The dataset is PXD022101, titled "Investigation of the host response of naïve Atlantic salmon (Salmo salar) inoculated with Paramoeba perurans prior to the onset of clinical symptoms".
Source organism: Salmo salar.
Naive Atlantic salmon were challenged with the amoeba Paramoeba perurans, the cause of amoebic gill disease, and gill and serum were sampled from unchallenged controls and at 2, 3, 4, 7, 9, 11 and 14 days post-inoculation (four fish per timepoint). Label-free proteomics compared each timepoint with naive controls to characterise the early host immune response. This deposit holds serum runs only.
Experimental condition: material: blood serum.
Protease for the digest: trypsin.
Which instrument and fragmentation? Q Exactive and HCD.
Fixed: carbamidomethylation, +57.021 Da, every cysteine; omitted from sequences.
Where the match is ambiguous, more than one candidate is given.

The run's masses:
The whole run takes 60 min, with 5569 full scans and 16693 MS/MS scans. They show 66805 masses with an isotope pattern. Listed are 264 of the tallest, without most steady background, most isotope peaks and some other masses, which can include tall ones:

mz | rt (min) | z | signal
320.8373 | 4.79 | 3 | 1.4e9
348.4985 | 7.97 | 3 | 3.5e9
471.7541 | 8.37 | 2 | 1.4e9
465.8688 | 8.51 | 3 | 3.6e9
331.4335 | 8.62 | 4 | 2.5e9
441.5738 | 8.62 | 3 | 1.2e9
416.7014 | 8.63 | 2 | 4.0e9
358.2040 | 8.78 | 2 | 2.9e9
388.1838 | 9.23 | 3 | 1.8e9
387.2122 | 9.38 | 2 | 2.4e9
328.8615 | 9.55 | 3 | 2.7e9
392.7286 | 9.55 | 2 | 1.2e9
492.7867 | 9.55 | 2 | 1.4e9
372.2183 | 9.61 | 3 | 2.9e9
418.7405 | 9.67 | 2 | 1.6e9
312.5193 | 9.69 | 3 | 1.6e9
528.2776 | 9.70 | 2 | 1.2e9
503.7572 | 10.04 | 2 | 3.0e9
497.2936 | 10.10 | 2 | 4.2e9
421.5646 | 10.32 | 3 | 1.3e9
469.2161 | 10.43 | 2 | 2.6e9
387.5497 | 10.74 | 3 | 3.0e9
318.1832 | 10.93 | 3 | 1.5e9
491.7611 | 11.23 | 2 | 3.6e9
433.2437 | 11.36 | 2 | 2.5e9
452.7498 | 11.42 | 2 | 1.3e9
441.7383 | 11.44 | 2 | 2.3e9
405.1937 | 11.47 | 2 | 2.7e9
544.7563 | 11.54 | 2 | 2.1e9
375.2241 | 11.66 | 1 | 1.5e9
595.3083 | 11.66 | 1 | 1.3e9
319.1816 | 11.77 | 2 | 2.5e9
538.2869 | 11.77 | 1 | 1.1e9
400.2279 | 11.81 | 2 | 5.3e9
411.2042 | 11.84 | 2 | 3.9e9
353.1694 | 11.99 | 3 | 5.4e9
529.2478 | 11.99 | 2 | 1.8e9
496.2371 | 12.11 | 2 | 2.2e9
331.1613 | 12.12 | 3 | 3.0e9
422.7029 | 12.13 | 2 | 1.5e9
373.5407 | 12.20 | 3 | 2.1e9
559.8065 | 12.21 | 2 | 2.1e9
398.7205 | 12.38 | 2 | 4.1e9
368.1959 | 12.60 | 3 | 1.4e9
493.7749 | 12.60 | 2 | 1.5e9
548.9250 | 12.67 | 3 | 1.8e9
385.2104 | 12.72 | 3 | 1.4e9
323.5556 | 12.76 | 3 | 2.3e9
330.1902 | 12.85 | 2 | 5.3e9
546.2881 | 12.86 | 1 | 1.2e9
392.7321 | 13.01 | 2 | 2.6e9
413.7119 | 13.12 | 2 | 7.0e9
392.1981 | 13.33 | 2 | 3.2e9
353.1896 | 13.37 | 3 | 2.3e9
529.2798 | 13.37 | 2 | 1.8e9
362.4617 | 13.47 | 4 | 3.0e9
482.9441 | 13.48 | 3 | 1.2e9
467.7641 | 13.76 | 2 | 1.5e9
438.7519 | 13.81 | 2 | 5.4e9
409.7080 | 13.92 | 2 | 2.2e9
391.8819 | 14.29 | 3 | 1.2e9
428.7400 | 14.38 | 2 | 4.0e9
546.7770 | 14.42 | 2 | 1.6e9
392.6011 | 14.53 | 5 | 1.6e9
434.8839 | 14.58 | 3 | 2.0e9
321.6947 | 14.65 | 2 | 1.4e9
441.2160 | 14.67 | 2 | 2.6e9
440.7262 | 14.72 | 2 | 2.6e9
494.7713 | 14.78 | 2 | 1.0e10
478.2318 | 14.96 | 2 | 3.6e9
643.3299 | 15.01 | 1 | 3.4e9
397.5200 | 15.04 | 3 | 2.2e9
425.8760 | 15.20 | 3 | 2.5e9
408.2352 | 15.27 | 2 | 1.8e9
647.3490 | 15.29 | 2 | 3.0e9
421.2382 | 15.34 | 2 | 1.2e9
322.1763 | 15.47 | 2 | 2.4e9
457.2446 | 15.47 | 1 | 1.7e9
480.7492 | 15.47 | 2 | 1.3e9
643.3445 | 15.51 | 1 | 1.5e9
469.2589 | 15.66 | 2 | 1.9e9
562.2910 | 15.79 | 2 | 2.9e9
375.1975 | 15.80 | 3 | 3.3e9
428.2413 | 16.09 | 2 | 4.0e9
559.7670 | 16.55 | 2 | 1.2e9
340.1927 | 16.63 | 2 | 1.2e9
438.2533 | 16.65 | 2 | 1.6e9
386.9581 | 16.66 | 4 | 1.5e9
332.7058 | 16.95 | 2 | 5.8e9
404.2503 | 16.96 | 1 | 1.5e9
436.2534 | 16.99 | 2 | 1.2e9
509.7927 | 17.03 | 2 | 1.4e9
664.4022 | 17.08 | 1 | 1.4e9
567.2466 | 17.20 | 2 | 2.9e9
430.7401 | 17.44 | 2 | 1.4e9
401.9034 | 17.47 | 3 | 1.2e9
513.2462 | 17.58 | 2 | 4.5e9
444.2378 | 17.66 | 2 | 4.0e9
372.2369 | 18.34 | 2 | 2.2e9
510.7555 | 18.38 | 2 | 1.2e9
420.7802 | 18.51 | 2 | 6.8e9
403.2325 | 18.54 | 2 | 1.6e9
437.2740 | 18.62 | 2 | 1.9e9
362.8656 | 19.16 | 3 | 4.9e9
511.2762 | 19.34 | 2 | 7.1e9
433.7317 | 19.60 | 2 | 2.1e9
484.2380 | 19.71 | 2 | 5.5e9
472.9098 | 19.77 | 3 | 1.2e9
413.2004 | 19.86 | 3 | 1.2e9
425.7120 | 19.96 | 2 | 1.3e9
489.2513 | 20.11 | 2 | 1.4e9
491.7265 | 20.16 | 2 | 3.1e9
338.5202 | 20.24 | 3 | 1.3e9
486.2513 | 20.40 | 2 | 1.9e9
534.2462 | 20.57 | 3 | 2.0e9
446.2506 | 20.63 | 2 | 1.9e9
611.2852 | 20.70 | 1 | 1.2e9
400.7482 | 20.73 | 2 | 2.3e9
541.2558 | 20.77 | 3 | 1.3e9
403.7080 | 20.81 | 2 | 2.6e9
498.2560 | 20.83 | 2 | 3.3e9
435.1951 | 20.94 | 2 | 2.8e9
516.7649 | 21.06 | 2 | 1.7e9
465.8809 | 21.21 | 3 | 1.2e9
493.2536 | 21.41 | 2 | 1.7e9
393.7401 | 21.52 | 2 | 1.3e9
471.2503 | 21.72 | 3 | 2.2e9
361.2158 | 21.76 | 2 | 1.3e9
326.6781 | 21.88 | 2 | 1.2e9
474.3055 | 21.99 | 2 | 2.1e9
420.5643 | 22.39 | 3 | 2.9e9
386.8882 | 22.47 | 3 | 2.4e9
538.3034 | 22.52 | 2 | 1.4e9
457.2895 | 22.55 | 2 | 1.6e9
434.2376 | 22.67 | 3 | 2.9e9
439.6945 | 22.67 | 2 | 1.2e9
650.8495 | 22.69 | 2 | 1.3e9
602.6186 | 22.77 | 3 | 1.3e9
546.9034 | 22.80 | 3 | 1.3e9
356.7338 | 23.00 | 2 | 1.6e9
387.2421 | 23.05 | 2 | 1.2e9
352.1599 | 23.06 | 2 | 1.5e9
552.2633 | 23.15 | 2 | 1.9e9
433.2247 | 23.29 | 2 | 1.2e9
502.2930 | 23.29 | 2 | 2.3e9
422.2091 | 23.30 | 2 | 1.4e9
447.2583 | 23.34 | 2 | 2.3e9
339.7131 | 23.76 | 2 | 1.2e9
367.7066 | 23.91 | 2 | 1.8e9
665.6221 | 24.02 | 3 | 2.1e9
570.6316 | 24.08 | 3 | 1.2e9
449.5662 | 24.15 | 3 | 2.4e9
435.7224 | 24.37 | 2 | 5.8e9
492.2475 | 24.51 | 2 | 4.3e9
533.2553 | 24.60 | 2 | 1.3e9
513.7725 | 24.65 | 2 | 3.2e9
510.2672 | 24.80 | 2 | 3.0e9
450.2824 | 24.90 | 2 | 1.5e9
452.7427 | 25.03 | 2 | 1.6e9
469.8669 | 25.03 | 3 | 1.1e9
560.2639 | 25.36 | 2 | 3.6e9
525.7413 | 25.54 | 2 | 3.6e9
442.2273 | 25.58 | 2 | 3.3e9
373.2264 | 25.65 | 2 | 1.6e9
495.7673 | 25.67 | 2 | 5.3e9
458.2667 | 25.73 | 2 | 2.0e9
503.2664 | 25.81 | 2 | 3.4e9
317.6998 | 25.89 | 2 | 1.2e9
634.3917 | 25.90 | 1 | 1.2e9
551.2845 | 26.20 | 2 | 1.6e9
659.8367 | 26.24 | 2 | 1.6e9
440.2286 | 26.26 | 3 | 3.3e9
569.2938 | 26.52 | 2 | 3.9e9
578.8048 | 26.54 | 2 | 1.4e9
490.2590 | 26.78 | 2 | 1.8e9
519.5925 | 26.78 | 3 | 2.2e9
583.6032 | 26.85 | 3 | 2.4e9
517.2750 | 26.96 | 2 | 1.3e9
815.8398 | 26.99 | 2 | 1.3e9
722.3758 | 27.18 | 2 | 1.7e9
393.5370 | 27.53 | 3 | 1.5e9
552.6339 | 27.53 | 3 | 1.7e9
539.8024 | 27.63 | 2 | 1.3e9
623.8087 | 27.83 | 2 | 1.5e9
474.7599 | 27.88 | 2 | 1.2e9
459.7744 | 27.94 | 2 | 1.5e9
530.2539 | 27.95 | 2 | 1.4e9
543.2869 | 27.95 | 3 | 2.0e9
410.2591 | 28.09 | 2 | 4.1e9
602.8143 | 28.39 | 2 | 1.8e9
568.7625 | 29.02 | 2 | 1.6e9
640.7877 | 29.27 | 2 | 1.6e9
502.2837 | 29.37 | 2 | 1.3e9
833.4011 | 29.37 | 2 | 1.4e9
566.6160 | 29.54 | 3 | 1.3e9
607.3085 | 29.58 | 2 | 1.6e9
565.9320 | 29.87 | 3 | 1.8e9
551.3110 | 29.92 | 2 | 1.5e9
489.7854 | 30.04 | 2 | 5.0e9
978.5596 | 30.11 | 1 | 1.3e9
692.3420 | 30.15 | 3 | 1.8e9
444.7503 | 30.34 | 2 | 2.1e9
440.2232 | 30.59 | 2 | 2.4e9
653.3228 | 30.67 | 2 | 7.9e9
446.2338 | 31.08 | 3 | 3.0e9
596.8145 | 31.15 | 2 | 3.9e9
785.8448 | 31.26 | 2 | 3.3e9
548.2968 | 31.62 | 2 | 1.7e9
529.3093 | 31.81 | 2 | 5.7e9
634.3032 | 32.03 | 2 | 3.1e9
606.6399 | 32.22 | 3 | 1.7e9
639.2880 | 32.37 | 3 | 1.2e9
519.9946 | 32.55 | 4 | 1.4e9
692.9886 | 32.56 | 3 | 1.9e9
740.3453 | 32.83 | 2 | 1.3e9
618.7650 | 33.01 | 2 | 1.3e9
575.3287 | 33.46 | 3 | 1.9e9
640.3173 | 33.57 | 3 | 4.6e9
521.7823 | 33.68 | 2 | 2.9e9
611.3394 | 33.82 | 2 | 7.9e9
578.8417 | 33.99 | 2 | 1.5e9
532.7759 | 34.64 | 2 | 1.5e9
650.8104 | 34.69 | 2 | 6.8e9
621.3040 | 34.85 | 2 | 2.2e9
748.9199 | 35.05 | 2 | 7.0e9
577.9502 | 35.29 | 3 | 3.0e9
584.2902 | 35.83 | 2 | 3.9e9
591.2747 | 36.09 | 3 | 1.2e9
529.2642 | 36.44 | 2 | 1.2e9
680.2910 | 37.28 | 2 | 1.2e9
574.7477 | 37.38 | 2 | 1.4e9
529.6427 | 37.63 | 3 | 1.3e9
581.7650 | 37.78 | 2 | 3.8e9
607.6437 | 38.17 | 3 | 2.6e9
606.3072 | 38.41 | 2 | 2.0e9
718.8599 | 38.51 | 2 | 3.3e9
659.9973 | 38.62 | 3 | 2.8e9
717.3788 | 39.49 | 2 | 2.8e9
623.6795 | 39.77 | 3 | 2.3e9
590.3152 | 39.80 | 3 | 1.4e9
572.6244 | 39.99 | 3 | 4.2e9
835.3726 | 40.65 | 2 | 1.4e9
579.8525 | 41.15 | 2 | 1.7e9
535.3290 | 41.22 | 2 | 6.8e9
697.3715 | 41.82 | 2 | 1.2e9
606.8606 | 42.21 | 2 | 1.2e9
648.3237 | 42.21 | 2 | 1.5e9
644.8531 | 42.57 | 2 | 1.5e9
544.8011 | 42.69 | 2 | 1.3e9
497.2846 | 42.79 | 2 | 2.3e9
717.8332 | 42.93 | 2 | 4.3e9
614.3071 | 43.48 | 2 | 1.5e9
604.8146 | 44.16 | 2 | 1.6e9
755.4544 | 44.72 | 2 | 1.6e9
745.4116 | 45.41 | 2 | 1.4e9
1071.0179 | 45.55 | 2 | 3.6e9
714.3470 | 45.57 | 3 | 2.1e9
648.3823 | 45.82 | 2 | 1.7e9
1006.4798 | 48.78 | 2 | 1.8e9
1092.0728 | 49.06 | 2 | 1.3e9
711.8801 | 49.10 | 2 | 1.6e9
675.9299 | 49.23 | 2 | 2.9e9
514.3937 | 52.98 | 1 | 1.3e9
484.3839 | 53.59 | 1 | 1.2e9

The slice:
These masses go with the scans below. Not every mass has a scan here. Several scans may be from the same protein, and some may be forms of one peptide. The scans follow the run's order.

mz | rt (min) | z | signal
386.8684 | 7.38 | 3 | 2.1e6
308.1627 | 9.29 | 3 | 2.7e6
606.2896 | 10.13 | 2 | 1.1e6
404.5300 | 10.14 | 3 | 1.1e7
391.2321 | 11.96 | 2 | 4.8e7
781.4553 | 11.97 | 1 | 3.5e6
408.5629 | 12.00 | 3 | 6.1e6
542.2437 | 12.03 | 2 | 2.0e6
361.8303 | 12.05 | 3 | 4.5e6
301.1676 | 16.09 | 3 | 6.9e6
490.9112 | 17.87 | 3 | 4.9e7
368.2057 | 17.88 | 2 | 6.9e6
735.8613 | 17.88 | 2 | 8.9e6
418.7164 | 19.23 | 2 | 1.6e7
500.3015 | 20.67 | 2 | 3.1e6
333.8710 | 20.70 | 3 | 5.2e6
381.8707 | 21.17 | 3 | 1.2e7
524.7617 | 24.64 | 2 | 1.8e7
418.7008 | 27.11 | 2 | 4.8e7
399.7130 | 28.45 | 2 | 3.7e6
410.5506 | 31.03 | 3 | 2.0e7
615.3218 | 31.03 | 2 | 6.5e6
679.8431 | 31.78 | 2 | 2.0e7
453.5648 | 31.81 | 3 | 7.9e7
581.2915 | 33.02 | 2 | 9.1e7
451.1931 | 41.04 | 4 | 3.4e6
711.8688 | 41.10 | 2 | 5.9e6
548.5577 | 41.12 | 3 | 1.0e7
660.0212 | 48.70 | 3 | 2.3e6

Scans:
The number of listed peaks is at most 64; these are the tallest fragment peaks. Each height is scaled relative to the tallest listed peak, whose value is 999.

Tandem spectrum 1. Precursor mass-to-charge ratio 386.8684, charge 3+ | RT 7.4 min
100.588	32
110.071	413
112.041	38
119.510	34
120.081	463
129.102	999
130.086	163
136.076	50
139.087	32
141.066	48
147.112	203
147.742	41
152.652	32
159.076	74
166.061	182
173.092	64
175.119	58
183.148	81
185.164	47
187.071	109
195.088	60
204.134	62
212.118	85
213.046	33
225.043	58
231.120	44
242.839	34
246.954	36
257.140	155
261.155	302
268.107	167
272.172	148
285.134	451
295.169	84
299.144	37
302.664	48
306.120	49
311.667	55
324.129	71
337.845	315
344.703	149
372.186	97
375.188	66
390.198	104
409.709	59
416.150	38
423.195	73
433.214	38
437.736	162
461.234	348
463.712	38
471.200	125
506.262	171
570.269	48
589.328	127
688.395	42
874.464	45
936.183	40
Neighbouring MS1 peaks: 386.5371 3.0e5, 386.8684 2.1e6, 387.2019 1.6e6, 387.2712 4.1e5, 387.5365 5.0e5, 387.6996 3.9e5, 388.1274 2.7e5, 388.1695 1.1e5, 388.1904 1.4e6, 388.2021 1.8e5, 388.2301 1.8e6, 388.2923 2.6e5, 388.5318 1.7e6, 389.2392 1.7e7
Best hit: FHGEVKAEGGK (high)
Source protein: Glyceraldehyde-3-phosphate dehydrogenase (B5DGR2)
Marked peaks:
129.10 → y1-H2O
120.08 → imm(F)
285.13 → b2
110.07 → imm(H)
461.23 → y5
337.85 → y10+++
261.16 → y3
147.11 → y1
506.26 → y10++
130.09 → y1-NH3
437.74 → y9++
257.14 → a2
344.70 → y7++
589.33 → y6
471.20 → b4
187.07 → GE internal
390.20 → y4
372.19 → y4-H2O
295.17 → y6++
159.08 → GE-CO internal
423.20 → HGEV internal
324.13 → HGE internal
204.13 → y2
195.09 → HG internal
306.12 → HGE-H2O internal
570.27 → b5
874.46 → y9
231.12 → y5++
688.40 → y7

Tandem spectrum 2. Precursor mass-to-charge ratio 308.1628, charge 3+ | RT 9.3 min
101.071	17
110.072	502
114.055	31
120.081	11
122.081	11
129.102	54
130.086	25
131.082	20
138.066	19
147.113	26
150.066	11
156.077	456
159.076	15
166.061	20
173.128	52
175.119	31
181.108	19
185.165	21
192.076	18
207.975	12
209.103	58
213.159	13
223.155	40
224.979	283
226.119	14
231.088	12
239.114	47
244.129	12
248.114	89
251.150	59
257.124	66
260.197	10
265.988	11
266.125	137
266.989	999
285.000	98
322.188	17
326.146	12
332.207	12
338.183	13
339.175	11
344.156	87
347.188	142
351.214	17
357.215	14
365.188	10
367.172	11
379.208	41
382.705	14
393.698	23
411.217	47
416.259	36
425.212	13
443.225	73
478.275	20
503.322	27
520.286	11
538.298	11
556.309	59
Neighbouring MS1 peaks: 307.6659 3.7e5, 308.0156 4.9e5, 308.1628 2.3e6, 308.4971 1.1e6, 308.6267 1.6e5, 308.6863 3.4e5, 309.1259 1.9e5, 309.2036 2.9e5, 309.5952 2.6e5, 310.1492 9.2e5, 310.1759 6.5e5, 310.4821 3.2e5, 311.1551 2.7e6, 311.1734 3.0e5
Best hit: HQTQPSPK (medium)
Source protein: Unconventional myosin-IXb isoform X1 (LOC106600513, A0A1S3R6N0), if the peptide is right
Marked peaks:
110.07 → imm(H)
266.13 → b2
248.11 → b2-H2O
556.31 → y5
129.10 → y1-H2O
411.22 → y4-NH3
239.11 → b4-H2O++
147.11 → y1
130.09 → y1-NH3
101.07 → imm(Q)
367.17 → b3
538.30 → y5-H2O
339.18 → a3

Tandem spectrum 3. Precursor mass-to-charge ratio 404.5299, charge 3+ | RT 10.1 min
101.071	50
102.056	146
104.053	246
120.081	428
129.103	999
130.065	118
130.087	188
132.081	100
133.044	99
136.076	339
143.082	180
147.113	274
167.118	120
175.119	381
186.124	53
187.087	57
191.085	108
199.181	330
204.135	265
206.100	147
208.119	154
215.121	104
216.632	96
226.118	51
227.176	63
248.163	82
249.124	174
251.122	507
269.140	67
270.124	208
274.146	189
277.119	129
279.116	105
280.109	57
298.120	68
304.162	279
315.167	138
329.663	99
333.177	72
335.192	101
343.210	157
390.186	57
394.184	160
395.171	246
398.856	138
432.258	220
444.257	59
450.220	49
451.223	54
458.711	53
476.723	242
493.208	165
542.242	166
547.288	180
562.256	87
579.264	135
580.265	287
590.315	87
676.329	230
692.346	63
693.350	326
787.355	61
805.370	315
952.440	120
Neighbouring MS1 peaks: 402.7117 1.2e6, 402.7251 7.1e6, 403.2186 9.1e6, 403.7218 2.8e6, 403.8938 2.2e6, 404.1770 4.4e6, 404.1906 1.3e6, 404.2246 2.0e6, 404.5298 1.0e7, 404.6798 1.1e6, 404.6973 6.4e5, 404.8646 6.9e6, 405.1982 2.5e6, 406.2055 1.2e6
Best hit: KMFEEDKER (high)
Source protein: Glucose-6-phosphate isomerase (LOC106587569, A0A1S3PV75)
Marked peaks:
120.08 → imm(F)
175.12 → y1
805.37 → y6
304.16 → y2
104.05 → imm(M)
476.72 → y7++
676.33 → y5
432.26 → y3
274.15 → y4++
547.29 → y4
542.24 → y8++
394.18 → y6-H2O++
208.12 → y3-NH3++
102.06 → imm(E)
398.86 → parent-NH3+++
952.44 → y7
329.66 → y5-H2O++
216.63 → y3++
787.36 → y6-H2O
390.19 → b3-NH3

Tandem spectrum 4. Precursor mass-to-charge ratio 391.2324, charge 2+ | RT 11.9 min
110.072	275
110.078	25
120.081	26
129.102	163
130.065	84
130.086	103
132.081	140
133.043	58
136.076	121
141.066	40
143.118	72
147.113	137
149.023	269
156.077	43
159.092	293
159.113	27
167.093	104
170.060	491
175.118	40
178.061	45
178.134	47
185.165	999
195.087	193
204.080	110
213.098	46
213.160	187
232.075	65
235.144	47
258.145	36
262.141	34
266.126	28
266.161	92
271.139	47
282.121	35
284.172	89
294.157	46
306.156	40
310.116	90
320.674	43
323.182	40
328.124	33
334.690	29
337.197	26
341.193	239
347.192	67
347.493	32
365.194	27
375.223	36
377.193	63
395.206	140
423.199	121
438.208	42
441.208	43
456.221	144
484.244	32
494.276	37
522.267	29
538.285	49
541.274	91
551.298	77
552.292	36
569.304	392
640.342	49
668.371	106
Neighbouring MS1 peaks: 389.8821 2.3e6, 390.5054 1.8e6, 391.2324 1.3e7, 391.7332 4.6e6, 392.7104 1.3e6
Best hit: LVIDGHK (high)
Source protein: Glyceraldehyde-3-phosphate dehydrogenase (B5DGR2)
Marked peaks:
185.17 → a2
569.30 → y5
110.07 → imm(H)
341.19 → y3
195.09 → GH internal
213.16 → b2
129.10 → y1-H2O
456.22 → y4
147.11 → y1
423.20 → IDGH internal
668.37 → y6
167.09 → GH-CO internal
130.09 → y1-NH3
266.16 → y2-H2O
310.12 → DGH internal
284.17 → y2
551.30 → y5-H2O
438.21 → y4-H2O
323.18 → y3-H2O
334.69 → y6++

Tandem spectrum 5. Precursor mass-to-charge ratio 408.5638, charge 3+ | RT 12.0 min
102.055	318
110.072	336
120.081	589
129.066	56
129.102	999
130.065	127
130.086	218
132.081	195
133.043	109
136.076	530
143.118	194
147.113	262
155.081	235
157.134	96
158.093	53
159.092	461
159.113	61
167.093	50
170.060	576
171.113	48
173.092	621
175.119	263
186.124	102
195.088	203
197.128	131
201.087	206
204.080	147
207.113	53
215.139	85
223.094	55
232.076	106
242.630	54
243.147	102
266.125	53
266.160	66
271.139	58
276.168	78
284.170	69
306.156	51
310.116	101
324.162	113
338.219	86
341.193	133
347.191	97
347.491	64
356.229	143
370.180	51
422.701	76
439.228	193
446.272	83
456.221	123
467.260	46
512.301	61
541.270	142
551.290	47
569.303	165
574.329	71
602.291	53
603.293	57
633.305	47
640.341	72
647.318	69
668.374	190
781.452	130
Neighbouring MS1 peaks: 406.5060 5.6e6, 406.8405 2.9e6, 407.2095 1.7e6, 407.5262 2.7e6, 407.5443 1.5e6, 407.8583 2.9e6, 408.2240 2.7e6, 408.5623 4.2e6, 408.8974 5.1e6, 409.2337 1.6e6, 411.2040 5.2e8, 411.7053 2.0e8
Compared with scan 4, this peptide measures about 442.22 Da heavier. The peaks in common include scan 4's y1, y2, y3, y4, y5 and y6.
Best hit: AEGGKLVIDGHK (high)
Source protein: Glyceraldehyde-3-phosphate dehydrogenase (B5DGR2)
Marked peaks:
129.10 → y1-H2O
173.09 → a2
110.07 → imm(H)
102.06 → imm(E)
147.11 → y1
130.09 → y1-NH3
201.09 → b2
668.37 → y6
569.30 → y5
356.23 → GGKL internal
341.19 → y3
781.45 → y7
456.22 → y4
243.15 → GGK internal
310.12 → DGH internal
446.27 → y8-H2O++
284.17 → y2
266.16 → y2-H2O
512.30 → y10++
551.29 → y5-H2O

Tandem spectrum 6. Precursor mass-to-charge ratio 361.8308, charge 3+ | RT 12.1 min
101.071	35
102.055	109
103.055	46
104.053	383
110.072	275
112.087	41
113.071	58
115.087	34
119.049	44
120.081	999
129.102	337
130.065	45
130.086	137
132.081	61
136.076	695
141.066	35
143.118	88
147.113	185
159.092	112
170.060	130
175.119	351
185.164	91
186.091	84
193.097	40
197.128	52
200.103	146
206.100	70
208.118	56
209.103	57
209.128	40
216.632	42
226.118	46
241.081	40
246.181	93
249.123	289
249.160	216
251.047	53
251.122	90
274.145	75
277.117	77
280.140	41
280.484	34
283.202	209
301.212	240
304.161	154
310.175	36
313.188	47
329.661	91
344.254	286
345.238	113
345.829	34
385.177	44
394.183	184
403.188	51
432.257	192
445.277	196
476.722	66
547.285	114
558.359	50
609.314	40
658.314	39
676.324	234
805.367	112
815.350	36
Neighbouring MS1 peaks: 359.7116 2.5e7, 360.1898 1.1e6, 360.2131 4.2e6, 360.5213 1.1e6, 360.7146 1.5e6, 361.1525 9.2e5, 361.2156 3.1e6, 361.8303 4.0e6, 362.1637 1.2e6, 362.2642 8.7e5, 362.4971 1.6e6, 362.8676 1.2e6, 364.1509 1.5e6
Relative to scan 3, the neutral mass is about 128.10 Da lighter. Recurring here: scan 3's y2, y3, y3++, y4, y4++, y5, y6 and y7++.
Best hit: MFEEDKER (high)
Source protein: Glucose-6-phosphate isomerase (LOC106587569, A0A1S3PV75)
Marked peaks:
120.08 → imm(F)
104.05 → imm(M)
175.12 → y1
676.32 → y5
432.26 → y3
394.18 → y6-H2O++
304.16 → y2
547.29 → y4
805.37 → y6
102.06 → imm(E)
329.66 → y5-H2O++
251.12 → a2
274.15 → y4++
476.72 → y7++
208.12 → y3-NH3++
403.19 → y6++
216.63 → y3++
112.09 → imm(R-NH3)
658.31 → y5-H2O

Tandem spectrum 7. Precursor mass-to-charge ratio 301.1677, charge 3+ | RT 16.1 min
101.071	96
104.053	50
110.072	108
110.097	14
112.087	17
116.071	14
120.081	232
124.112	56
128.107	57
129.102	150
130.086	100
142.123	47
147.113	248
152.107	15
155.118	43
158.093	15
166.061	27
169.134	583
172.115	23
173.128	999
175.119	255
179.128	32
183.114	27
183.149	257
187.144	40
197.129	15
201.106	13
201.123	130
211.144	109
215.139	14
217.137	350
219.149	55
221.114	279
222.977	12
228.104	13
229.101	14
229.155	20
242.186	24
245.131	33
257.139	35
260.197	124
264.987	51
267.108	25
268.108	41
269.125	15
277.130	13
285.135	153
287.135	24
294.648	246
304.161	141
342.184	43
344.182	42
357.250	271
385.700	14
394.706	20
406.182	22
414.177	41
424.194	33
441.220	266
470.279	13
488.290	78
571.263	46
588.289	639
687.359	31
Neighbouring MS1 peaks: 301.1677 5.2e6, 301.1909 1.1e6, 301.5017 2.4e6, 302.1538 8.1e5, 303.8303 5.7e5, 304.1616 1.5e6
Best hit: ITVFHER (high)
Source protein: Glyceraldehyde-3-phosphate dehydrogenase (B5DGR2)
Marked peaks:
588.29 → y4
221.11 → y3++
441.22 → y3
175.12 → y1
294.65 → y4++
120.08 → imm(F)
304.16 → y2
110.07 → imm(H)
571.26 → y4-NH3
344.18 → y5++
414.18 → FHE internal
187.14 → a2
424.19 → y3-NH3
687.36 → y5
287.14 → y2-NH3
394.71 → y6++
112.09 → imm(R-NH3)
158.09 → y1-NH3
197.13 → b2-H2O
385.70 → y6-H2O++
215.14 → b2

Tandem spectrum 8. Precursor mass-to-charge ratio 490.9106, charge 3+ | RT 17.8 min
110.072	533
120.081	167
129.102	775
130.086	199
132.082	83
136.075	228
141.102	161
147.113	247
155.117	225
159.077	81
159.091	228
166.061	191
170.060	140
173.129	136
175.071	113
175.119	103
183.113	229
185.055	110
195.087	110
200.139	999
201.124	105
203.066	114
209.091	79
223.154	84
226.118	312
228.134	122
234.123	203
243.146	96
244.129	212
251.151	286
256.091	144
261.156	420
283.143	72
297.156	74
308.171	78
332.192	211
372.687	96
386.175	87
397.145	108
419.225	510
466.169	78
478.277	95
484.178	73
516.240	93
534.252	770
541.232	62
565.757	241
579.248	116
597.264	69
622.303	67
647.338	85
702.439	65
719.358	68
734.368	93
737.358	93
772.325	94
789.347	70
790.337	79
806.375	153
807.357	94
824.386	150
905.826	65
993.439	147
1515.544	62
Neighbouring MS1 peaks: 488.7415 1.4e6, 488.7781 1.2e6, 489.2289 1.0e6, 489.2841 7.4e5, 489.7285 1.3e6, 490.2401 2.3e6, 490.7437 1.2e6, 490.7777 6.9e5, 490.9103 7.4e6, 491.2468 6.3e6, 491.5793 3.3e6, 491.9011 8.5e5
Best hit: NIIHGSDSLDSANK (high)
Source protein: Nucleoside diphosphate kinase (NDKA, B5XCJ8)
Marked peaks:
200.14 → a2
129.10 → y1-H2O
534.25 → y5
110.07 → imm(H)
419.23 → y4
261.16 → y2
251.15 → IH internal
147.11 → y1
565.76 → y11++
183.11 → SL-H2O internal
244.13 → y2-NH3
332.19 → y3
130.09 → y1-NH3
806.38 → b8-H2O
824.39 → b8
993.44 → y10
173.13 → SL-CO internal
228.13 → b2
203.07 → SD internal
175.07 → SD-CO internal
185.06 → SD-H2O internal
195.09 → HG internal
397.15 → HGSD internal
201.12 → SL internal
243.15 → y2-H2O
478.28 → b4
807.36 → b8-NH3
516.24 → y5-H2O
737.36 → b7
734.37 → y7
647.34 → y6
223.15 → IH-CO internal
159.08 → SA internal
308.17 → IHG internal
622.30 → y12++

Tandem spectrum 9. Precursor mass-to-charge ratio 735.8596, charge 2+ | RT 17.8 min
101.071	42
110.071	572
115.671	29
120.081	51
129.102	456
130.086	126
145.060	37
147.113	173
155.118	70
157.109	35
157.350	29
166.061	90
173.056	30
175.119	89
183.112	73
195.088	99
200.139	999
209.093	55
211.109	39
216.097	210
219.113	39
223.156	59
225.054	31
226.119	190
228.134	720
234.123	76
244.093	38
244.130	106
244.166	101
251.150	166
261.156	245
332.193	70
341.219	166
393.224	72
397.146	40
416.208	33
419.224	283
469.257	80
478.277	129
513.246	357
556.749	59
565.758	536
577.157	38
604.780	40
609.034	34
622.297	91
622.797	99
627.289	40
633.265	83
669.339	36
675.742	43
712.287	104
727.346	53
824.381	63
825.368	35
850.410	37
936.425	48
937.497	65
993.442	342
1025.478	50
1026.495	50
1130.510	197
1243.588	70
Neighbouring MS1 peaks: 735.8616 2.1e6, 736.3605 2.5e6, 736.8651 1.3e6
Same neutral mass as scan 8, in a different charge state and at about the same time. The peaks in common include that scan's b8, y1, y2, y3, y4, y10, y11++ and y12++.
Best hit: NIIHGSDSLDSANK (high)
Source protein: Nucleoside diphosphate kinase (NDKA, B5XCJ8)
Marked peaks:
200.14 → a2
228.13 → b2
110.07 → imm(H)
565.76 → y11++
129.10 → y1-H2O
993.44 → y10
419.22 → y4
261.16 → y2
1130.51 → y11
147.11 → y1
251.15 → IH internal
341.22 → b3
478.28 → b4
130.09 → y1-NH3
244.13 → y2-NH3
622.80 → y12++ iso1
195.09 → HG internal
622.30 → y12++
332.19 → y3
1243.59 → y12
824.38 → b8
223.16 → IH-CO internal
556.75 → y11-H2O++
727.35 → parent-NH3++
936.43 → y9
397.15 → HGSD internal
211.11 → b2-NH3
145.06 → GS internal

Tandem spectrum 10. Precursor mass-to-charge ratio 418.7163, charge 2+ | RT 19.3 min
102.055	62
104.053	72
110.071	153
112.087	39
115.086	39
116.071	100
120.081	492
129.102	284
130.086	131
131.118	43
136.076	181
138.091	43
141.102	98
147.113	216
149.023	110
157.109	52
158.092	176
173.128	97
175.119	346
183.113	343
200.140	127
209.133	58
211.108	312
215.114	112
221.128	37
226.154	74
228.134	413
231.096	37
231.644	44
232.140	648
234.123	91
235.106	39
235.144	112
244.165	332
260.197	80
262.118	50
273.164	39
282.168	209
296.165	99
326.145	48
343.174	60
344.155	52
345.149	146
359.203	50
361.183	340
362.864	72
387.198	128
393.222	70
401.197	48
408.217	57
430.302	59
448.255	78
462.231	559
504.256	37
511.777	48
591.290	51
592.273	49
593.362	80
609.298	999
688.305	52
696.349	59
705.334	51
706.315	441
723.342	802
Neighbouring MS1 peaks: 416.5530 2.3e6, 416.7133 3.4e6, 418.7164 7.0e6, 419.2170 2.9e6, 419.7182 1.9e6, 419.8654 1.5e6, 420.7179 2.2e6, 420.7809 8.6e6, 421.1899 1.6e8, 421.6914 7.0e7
Best hit: INFTEGR (high)
Source protein: Glucose-6-phosphate isomerase (LOC106587569, A0A1S3PV75)
Marked peaks:
609.30 → y5
723.34 → y6
232.14 → y2
462.23 → y4
120.08 → imm(F)
706.32 → y6-NH3
228.13 → b2
175.12 → y1
361.18 → y3
211.11 → b2-NH3
158.09 → y1-NH3
200.14 → a2
215.11 → y2-NH3
234.12 → NF-CO internal
102.06 → imm(E)
343.17 → y3-H2O
157.11 → y1-H2O
344.16 → y3-NH3
591.29 → y5-H2O
705.33 → y6-H2O
262.12 → NF internal
592.27 → y5-NH3
112.09 → imm(R-NH3)
231.10 → TE internal

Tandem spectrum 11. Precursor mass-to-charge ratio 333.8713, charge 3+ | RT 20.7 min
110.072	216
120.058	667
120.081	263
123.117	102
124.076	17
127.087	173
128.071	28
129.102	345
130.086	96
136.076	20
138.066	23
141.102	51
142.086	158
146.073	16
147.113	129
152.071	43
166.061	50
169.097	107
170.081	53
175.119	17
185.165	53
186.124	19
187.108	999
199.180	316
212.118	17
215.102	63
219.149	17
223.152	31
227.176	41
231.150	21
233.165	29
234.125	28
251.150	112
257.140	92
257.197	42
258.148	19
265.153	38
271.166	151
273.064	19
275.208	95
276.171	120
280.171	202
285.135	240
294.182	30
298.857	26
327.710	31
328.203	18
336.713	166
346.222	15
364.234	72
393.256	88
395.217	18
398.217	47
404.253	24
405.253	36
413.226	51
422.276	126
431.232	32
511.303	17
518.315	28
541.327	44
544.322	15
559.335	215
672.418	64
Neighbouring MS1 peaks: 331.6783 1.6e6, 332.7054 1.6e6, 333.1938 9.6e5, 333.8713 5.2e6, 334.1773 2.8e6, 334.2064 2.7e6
Best hit: DVIIHFKK (high)
Source protein: MHC class I antigen (Sasa-ZBA, D0UGE1)
Marked peaks:
187.11 → a2
129.10 → y1-H2O
199.18 → II-CO internal
120.08 → imm(F)
285.14 → HF internal
110.07 → imm(H)
559.34 → y4
280.17 → y4++
336.71 → y5++
147.11 → y1
422.28 → y3
276.17 → FK internal
251.15 → IH internal
130.09 → y1-NH3
275.21 → y2
257.14 → HF-CO internal
393.26 → y6++
364.23 → IIH internal
672.42 → y5
215.10 → b2
413.23 → HFK internal
398.22 → IHF internal
541.33 → y4-H2O
257.20 → y2-H2O
227.18 → II internal
405.25 → y3-NH3
328.20 → y5-NH3++
511.30 → IIHF internal

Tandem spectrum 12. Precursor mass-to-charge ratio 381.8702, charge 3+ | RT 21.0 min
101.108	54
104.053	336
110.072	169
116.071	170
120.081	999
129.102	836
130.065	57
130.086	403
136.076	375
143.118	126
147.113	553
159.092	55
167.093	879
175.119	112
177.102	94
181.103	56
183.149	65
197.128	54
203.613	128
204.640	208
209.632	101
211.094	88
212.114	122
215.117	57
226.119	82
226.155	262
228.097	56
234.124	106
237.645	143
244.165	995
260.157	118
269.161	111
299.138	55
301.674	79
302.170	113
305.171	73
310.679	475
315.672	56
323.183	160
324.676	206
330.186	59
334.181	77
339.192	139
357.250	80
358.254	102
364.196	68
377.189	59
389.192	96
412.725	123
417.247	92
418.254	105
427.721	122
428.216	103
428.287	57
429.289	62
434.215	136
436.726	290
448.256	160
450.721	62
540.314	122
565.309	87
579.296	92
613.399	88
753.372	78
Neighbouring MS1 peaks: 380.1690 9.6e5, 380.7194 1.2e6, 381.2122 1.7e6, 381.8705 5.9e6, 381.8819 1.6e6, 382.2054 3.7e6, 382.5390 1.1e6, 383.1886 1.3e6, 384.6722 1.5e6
Best hit: unidentified

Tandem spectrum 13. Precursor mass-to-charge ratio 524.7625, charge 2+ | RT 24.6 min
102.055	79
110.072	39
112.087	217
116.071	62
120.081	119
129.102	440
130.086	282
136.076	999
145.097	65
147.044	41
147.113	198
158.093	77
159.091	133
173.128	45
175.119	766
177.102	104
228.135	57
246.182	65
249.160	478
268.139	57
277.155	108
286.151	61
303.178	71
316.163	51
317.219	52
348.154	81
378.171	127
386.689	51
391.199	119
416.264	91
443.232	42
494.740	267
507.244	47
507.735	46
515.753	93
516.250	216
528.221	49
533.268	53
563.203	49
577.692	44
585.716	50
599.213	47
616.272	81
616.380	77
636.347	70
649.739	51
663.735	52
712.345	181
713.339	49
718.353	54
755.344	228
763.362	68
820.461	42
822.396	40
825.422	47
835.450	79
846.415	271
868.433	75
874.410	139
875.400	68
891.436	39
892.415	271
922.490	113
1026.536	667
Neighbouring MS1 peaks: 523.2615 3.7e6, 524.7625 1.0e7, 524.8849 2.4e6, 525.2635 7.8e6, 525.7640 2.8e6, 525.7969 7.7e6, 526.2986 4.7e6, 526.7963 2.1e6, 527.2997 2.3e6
Best hit: REM(+15.99)EALQR (fairly high)
Source protein: Centriolin isoform X1 (cntrl, A0A1S3PRG0)
Marked peaks:
175.12 → y1
846.42 → a7
892.42 → y7
112.09 → imm(R-NH3)
516.25 → parent-NH3++
874.41 → b7
416.26 → y3
102.06 → imm(E)
158.09 → y1-NH3
303.18 → y2
875.40 → y7-NH3
286.15 → b2
268.14 → b2-H2O

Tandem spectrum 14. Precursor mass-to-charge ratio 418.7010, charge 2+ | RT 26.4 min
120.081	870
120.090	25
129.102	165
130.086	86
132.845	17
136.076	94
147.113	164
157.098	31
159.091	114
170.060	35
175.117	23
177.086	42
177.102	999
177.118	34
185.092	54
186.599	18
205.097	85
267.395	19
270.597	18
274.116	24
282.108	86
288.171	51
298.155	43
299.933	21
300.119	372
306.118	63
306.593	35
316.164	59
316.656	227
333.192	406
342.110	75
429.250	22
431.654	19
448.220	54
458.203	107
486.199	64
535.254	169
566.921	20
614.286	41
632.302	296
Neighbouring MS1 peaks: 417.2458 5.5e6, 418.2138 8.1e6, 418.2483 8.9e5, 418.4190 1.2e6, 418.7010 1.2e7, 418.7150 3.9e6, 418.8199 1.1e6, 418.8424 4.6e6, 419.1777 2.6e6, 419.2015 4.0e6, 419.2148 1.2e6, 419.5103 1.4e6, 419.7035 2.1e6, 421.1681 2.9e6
Best hit: unassigned

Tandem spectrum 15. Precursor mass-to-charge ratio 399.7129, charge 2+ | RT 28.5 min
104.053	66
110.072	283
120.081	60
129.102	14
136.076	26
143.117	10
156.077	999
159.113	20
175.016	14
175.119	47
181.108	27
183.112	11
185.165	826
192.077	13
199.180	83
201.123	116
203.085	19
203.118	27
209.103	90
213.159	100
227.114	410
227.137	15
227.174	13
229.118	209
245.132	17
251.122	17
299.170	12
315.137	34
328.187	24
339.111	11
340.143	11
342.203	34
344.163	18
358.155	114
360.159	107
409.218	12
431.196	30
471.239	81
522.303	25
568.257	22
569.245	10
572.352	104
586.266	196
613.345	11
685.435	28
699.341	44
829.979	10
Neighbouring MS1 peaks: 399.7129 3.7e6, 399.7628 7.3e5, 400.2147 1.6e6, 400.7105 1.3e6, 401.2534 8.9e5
Best hit: VIDLMAH (high)
Source protein: Glyceraldehyde-3-phosphate dehydrogenase (B5DGR2)
Marked peaks:
156.08 → y1
185.17 → a2
227.11 → y2
110.07 → imm(H)
229.12 → ID internal
586.27 → y5
201.12 → ID-CO internal
358.16 → y3
360.16 → DLM internal
213.16 → b2
209.10 → y2-H2O
471.24 → y4
104.05 → imm(M)
342.20 → IDL internal
431.20 → DLMA internal
328.19 → b3
568.26 → y5-H2O
203.09 → MA internal
245.13 → LM internal
340.14 → y3-H2O

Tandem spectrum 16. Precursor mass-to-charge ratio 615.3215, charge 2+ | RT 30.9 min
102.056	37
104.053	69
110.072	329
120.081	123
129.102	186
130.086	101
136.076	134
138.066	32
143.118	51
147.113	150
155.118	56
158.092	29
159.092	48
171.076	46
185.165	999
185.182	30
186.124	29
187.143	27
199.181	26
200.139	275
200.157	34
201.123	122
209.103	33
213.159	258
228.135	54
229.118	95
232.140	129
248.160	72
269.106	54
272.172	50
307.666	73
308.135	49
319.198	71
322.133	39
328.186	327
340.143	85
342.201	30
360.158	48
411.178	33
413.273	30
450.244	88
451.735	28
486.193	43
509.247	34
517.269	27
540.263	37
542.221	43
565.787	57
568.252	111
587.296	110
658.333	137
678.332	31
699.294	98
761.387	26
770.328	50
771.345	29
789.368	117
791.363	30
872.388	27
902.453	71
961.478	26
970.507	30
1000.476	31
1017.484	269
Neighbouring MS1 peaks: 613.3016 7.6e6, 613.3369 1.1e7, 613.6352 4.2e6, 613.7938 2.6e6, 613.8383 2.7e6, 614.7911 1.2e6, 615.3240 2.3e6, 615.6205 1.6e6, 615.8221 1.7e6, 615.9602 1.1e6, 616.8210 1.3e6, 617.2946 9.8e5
Compared with scan 15, the neutral mass is about 431.22 Da heavier. Shared peaks include that scan's b2 and b3. Moved by the same mass: scan 15's y1 to 587.30 (y5 here), y2 to 658.33 (y6 here), y3 to 789.37 (y7 here), y4 to 902.45 (y8 here), y5 to 1017.48 (y9 here).
Best hit: VIDLMAHMATK (high)
Source protein: Glyceraldehyde-3-phosphate dehydrogenase (B5DGR2)
Marked peaks:
185.17 → a2
110.07 → imm(H)
328.19 → b3
1017.48 → y9
213.16 → b2
129.10 → y1-H2O
147.11 → y1
658.33 → y6
201.12 → ID-CO internal
789.37 → y7
587.30 → y5
130.09 → y1-NH3
229.12 → ID internal
340.14 → MAH internal
248.16 → y2
319.20 → y3
902.45 → y8
104.05 → imm(M)
565.79 → y10++
269.11 → HM internal
360.16 → DLM internal
509.25 → y9++
411.18 → AHMA internal
209.10 → AH internal
342.20 → IDL internal
451.74 → y8++

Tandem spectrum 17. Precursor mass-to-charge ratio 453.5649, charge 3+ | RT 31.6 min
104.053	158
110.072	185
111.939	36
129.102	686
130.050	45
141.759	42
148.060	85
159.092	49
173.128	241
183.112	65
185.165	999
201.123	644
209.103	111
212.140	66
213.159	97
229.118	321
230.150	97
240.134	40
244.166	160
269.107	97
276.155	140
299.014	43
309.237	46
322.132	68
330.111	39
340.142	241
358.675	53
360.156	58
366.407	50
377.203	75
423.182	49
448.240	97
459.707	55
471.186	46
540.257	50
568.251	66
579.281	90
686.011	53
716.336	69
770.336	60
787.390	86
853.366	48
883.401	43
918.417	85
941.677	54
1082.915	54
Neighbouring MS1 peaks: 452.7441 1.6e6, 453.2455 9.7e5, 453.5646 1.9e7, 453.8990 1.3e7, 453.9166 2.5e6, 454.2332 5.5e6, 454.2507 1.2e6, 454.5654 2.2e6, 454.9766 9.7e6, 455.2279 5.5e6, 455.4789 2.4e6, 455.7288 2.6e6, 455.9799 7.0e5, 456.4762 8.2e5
Compared with scan 16, the neutral mass is about 129.04 Da heavier. Shared peaks include scan 16's b2. Moved by the same mass: that scan's y1 to 276.16 (y2 here), y2 to 377.20 (y3 here), y3 to 448.24 (y4 here), y5 to 716.34 (y6 here), y7 to 918.42 (y8 here).
Best hit: VIDLMAHMATKE (high)
Source protein: Glyceraldehyde-3-phosphate dehydrogenase (B5DGR2)
Marked peaks:
185.17 → a2
340.14 → MAH internal
110.07 → imm(H)
104.05 → imm(M)
276.16 → y2
213.16 → b2
448.24 → y4
579.28 → y5
918.42 → y8
148.06 → y1
377.20 → y3
716.34 → y6
360.16 → DLM internal
459.71 → y8++
358.68 → y6++
471.19 → MAHM internal
130.05 → y1-H2O

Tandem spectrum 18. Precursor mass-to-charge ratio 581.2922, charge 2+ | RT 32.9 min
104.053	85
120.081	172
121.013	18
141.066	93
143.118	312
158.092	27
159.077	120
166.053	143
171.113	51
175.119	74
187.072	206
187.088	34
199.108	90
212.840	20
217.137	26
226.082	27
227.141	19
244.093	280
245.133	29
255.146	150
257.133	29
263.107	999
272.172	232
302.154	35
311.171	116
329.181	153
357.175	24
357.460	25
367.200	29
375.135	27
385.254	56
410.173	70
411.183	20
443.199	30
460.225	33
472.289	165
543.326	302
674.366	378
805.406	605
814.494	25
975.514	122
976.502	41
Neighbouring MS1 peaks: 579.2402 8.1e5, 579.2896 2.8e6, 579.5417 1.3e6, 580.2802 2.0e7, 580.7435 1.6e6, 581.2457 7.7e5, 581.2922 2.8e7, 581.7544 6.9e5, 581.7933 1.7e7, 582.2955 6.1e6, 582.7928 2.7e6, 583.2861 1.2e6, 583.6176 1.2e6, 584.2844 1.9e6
Best hit: GEGIMMASIPR (medium)
Marked peaks:
805.41 → y7
674.37 → y6
143.12 → GI-CO internal
543.33 → y5
244.09 → b3
272.17 → y2
187.07 → b2
472.29 → y4
329.18 → a4
255.15 → y2-NH3
975.51 → y9
159.08 → a2
104.05 → imm(M)
175.12 → y1
385.25 → y3
171.11 → GI internal
302.15 → GIM internal
245.13 → IM internal
226.08 → b3-H2O
158.09 → y1-NH3
217.14 → IM-CO internal
357.18 → b4

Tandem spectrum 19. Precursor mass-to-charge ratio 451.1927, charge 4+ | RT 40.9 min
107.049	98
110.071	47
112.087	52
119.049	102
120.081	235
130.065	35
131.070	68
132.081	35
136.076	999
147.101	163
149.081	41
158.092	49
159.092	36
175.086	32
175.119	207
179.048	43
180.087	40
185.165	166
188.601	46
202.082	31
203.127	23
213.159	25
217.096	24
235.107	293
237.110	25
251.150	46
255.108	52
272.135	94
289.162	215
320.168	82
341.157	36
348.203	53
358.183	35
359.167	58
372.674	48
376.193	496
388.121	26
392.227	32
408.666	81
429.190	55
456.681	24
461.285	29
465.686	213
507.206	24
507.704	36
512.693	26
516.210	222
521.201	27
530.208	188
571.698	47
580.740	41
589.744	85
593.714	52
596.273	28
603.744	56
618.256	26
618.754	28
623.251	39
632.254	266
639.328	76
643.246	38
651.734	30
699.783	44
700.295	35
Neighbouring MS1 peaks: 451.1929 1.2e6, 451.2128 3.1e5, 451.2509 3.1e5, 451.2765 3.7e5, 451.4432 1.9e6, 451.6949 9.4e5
Best hit: LVTWYDNEFGYSNR plus a calcium ion in place of two protons (+37.947 Da), site not determined (low)
Source protein: Glyceraldehyde-3-phosphate dehydrogenase (B5DGR2), if the peptide is right
Marked peaks:
136.08 → imm(Y)
376.19 → y3
120.08 → imm(F)
289.16 → y2
175.12 → y1
185.17 → a2
272.14 → y2-NH3
359.17 → y3-NH3
112.09 → imm(R-NH3)
158.09 → y1-NH3
188.60 → y3++
180.09 → y3-NH3++
159.09 → imm(W)
358.18 → y3-H2O
202.08 → SN internal
651.73 → y10++
596.27 → y5
213.16 → b2

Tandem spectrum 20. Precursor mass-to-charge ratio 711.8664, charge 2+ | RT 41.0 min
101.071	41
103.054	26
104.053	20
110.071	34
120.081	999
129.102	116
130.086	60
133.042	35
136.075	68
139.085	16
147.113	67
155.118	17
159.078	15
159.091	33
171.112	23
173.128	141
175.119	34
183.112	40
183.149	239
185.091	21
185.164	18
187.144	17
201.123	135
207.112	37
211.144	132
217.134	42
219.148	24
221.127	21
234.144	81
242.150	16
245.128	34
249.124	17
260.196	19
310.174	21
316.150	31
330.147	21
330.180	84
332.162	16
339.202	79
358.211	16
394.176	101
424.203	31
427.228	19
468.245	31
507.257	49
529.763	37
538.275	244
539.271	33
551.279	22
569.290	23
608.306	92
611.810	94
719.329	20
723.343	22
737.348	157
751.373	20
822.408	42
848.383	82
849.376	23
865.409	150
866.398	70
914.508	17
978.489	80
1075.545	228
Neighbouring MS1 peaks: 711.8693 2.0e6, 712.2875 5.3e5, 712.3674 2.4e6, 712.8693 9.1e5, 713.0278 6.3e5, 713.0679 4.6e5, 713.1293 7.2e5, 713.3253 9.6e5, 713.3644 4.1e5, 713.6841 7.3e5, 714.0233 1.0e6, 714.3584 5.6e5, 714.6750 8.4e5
Best hit: LSFPLQETLCSK (high)
Source protein: Cathelicidin antimicrobial peptide (CATH-2, Q49TU5)
Marked peaks:
120.08 → imm(F)
538.28 → y9++
183.15 → PL-CO internal
1075.55 → y9
737.35 → y6
865.41 → y7
173.13 → a2
201.12 → b2
211.14 → PL internal
129.10 → y1-H2O
394.18 → y3
611.81 → y10++
608.31 → y5
330.18 → b3-H2O
848.38 → y7-NH3
234.14 → y2
978.49 → y8
339.20 → PLQ internal
147.11 → y1
130.09 → y1-NH3
507.26 → y4
217.13 → FP-CO internal
101.07 → imm(Q)
183.11 → b2-H2O
529.76 → y9-NH3++
133.04 → imm(C(cam))
245.13 → FP internal
468.25 → PLQE internal
424.20 → y7-H2O++
569.29 → PLQET internal
358.21 → FPL internal
332.16 → SFP internal
242.15 → LQ internal

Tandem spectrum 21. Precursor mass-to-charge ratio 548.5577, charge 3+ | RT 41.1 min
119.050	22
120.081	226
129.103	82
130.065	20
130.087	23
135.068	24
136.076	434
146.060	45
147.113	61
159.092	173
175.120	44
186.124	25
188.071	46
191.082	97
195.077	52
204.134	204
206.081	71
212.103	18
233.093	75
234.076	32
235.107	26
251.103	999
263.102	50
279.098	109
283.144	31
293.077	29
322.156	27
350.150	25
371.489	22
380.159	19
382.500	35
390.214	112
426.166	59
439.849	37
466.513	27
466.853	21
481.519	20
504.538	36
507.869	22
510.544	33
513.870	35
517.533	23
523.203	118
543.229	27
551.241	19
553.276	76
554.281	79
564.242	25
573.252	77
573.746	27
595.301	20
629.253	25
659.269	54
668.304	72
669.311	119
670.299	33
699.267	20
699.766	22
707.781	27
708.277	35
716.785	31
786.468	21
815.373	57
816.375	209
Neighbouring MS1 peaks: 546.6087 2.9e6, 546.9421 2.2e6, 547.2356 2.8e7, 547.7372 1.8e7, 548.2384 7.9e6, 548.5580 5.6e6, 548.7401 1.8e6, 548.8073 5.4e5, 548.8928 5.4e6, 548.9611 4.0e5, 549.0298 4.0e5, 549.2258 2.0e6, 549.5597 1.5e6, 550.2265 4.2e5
Best hit: unknown

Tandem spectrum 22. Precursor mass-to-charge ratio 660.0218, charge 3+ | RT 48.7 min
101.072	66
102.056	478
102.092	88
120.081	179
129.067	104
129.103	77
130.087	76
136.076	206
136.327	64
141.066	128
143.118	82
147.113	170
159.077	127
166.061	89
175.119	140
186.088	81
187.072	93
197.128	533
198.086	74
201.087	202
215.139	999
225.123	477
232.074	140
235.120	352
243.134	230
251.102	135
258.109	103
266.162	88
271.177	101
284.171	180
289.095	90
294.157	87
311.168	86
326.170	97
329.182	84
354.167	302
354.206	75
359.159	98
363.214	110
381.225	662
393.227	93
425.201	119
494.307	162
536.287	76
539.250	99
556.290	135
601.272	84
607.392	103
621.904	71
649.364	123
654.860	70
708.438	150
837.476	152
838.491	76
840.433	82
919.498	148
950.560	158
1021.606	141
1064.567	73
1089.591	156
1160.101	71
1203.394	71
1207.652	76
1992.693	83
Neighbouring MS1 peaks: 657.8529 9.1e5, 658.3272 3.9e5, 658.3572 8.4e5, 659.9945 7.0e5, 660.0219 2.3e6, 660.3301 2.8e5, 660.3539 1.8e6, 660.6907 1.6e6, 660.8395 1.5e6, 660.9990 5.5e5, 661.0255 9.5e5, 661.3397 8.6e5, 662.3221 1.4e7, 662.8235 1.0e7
Best hit: ELEAGGLTGEALETILPHK (high)
Source protein: Glucose-6-phosphate isomerase (LOC106587569, A0A1S3PV75)
Marked peaks:
215.14 → a2
381.23 → y3
102.06 → a1
225.12 → b2-H2O
235.12 → PH internal
354.17 → b3-H2O
243.13 → b2
201.09 → EA internal
284.17 → y2
147.11 → y1
494.31 → y4
950.56 → y8
837.48 → y7
708.44 → y6
1021.61 → y9
141.07 → TG-H2O internal
159.08 → TG internal
425.20 → b4-H2O
363.21 → y3-H2O
129.07 → AG internal
258.11 → EAG internal
607.39 → y5
539.25 → b6-H2O
359.16 → TGEA internal
187.07 → GE internal
266.16 → y2-H2O
329.18 → GGLT internal
186.09 → AGG internal
129.10 → y1-H2O
1207.65 → y11
130.09 → y1-NH3
654.86 → y12++
101.07 → AG-CO internal

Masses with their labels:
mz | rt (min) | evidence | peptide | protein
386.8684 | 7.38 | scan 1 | FHGEVKAEGGK | Glyceraldehyde-3-phosphate dehydrogenase (B5DGR2)
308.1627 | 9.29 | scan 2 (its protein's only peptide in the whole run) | HQTQPSPK (uncertain) | Unconventional myosin-IXb isoform X1 (A0A1S3R6N0), if the peptide is right (rests on one peptide)
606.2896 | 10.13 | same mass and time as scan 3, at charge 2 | KMFEEDKER | Glucose-6-phosphate isomerase (A0A1S3PV75)
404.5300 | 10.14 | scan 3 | KMFEEDKER | Glucose-6-phosphate isomerase (A0A1S3PV75)
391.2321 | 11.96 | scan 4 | LVIDGHK | Glyceraldehyde-3-phosphate dehydrogenase (B5DGR2)
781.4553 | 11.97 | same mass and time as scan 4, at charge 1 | LVIDGHK | Glyceraldehyde-3-phosphate dehydrogenase (B5DGR2)
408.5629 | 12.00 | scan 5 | AEGGKLVIDGHK | Glyceraldehyde-3-phosphate dehydrogenase (B5DGR2)
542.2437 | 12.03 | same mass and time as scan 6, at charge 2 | MFEEDKER | Glucose-6-phosphate isomerase (A0A1S3PV75)
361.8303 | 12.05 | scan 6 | MFEEDKER | Glucose-6-phosphate isomerase (A0A1S3PV75)
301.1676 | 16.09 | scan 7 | ITVFHER | Glyceraldehyde-3-phosphate dehydrogenase (B5DGR2)
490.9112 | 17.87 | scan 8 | NIIHGSDSLDSANK | NDKA
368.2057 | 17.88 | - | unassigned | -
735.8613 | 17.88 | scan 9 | NIIHGSDSLDSANK | NDKA
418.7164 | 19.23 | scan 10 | INFTEGR | Glucose-6-phosphate isomerase (A0A1S3PV75)
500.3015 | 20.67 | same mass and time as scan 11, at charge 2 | DVIIHFKK | Sasa-ZBA
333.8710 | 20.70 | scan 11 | DVIIHFKK | Sasa-ZBA
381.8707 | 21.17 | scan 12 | unassigned | -
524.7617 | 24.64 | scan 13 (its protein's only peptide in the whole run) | REM(+15.99)EALQR | cntrl (rests on one peptide)
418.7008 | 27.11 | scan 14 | unassigned | -
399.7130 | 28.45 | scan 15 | VIDLMAH | Glyceraldehyde-3-phosphate dehydrogenase (B5DGR2)
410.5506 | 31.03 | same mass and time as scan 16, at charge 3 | VIDLMAHMATK | Glyceraldehyde-3-phosphate dehydrogenase (B5DGR2)
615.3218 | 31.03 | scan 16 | VIDLMAHMATK | Glyceraldehyde-3-phosphate dehydrogenase (B5DGR2)
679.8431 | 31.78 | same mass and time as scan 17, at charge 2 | VIDLMAHMATKE | Glyceraldehyde-3-phosphate dehydrogenase (B5DGR2)
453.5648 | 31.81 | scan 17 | VIDLMAHMATKE | Glyceraldehyde-3-phosphate dehydrogenase (B5DGR2)
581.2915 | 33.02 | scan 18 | GEGIMMASIPR (uncertain) | -
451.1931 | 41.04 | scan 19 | LVTWYDNEFGYSNR plus a calcium ion in place of two protons (+37.947 Da), site not determined (only a guess) | Glyceraldehyde-3-phosphate dehydrogenase (B5DGR2), if the peptide is right
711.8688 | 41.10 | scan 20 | LSFPLQETLCSK | CATH-2
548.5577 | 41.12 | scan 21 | unassigned | -
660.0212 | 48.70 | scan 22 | ELEAGGLTGEALETILPHK | Glucose-6-phosphate isomerase (A0A1S3PV75)

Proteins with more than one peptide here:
- Scans 1, 4, 5, 7, 15, 16 and 17: 7 peptides of Glyceraldehyde-3-phosphate dehydrogenase (B5DGR2). These scans cover residues 55-79 and 323-334 of its 334 residues. Scan 19 may belong here too.
- Scans 3, 6, 10 and 22: 4 peptides of Glucose-6-phosphate isomerase (LOC106587569, A0A1S3PV75). These scans cover residues 27-35, 89-95 and 447-465 of its 553 residues.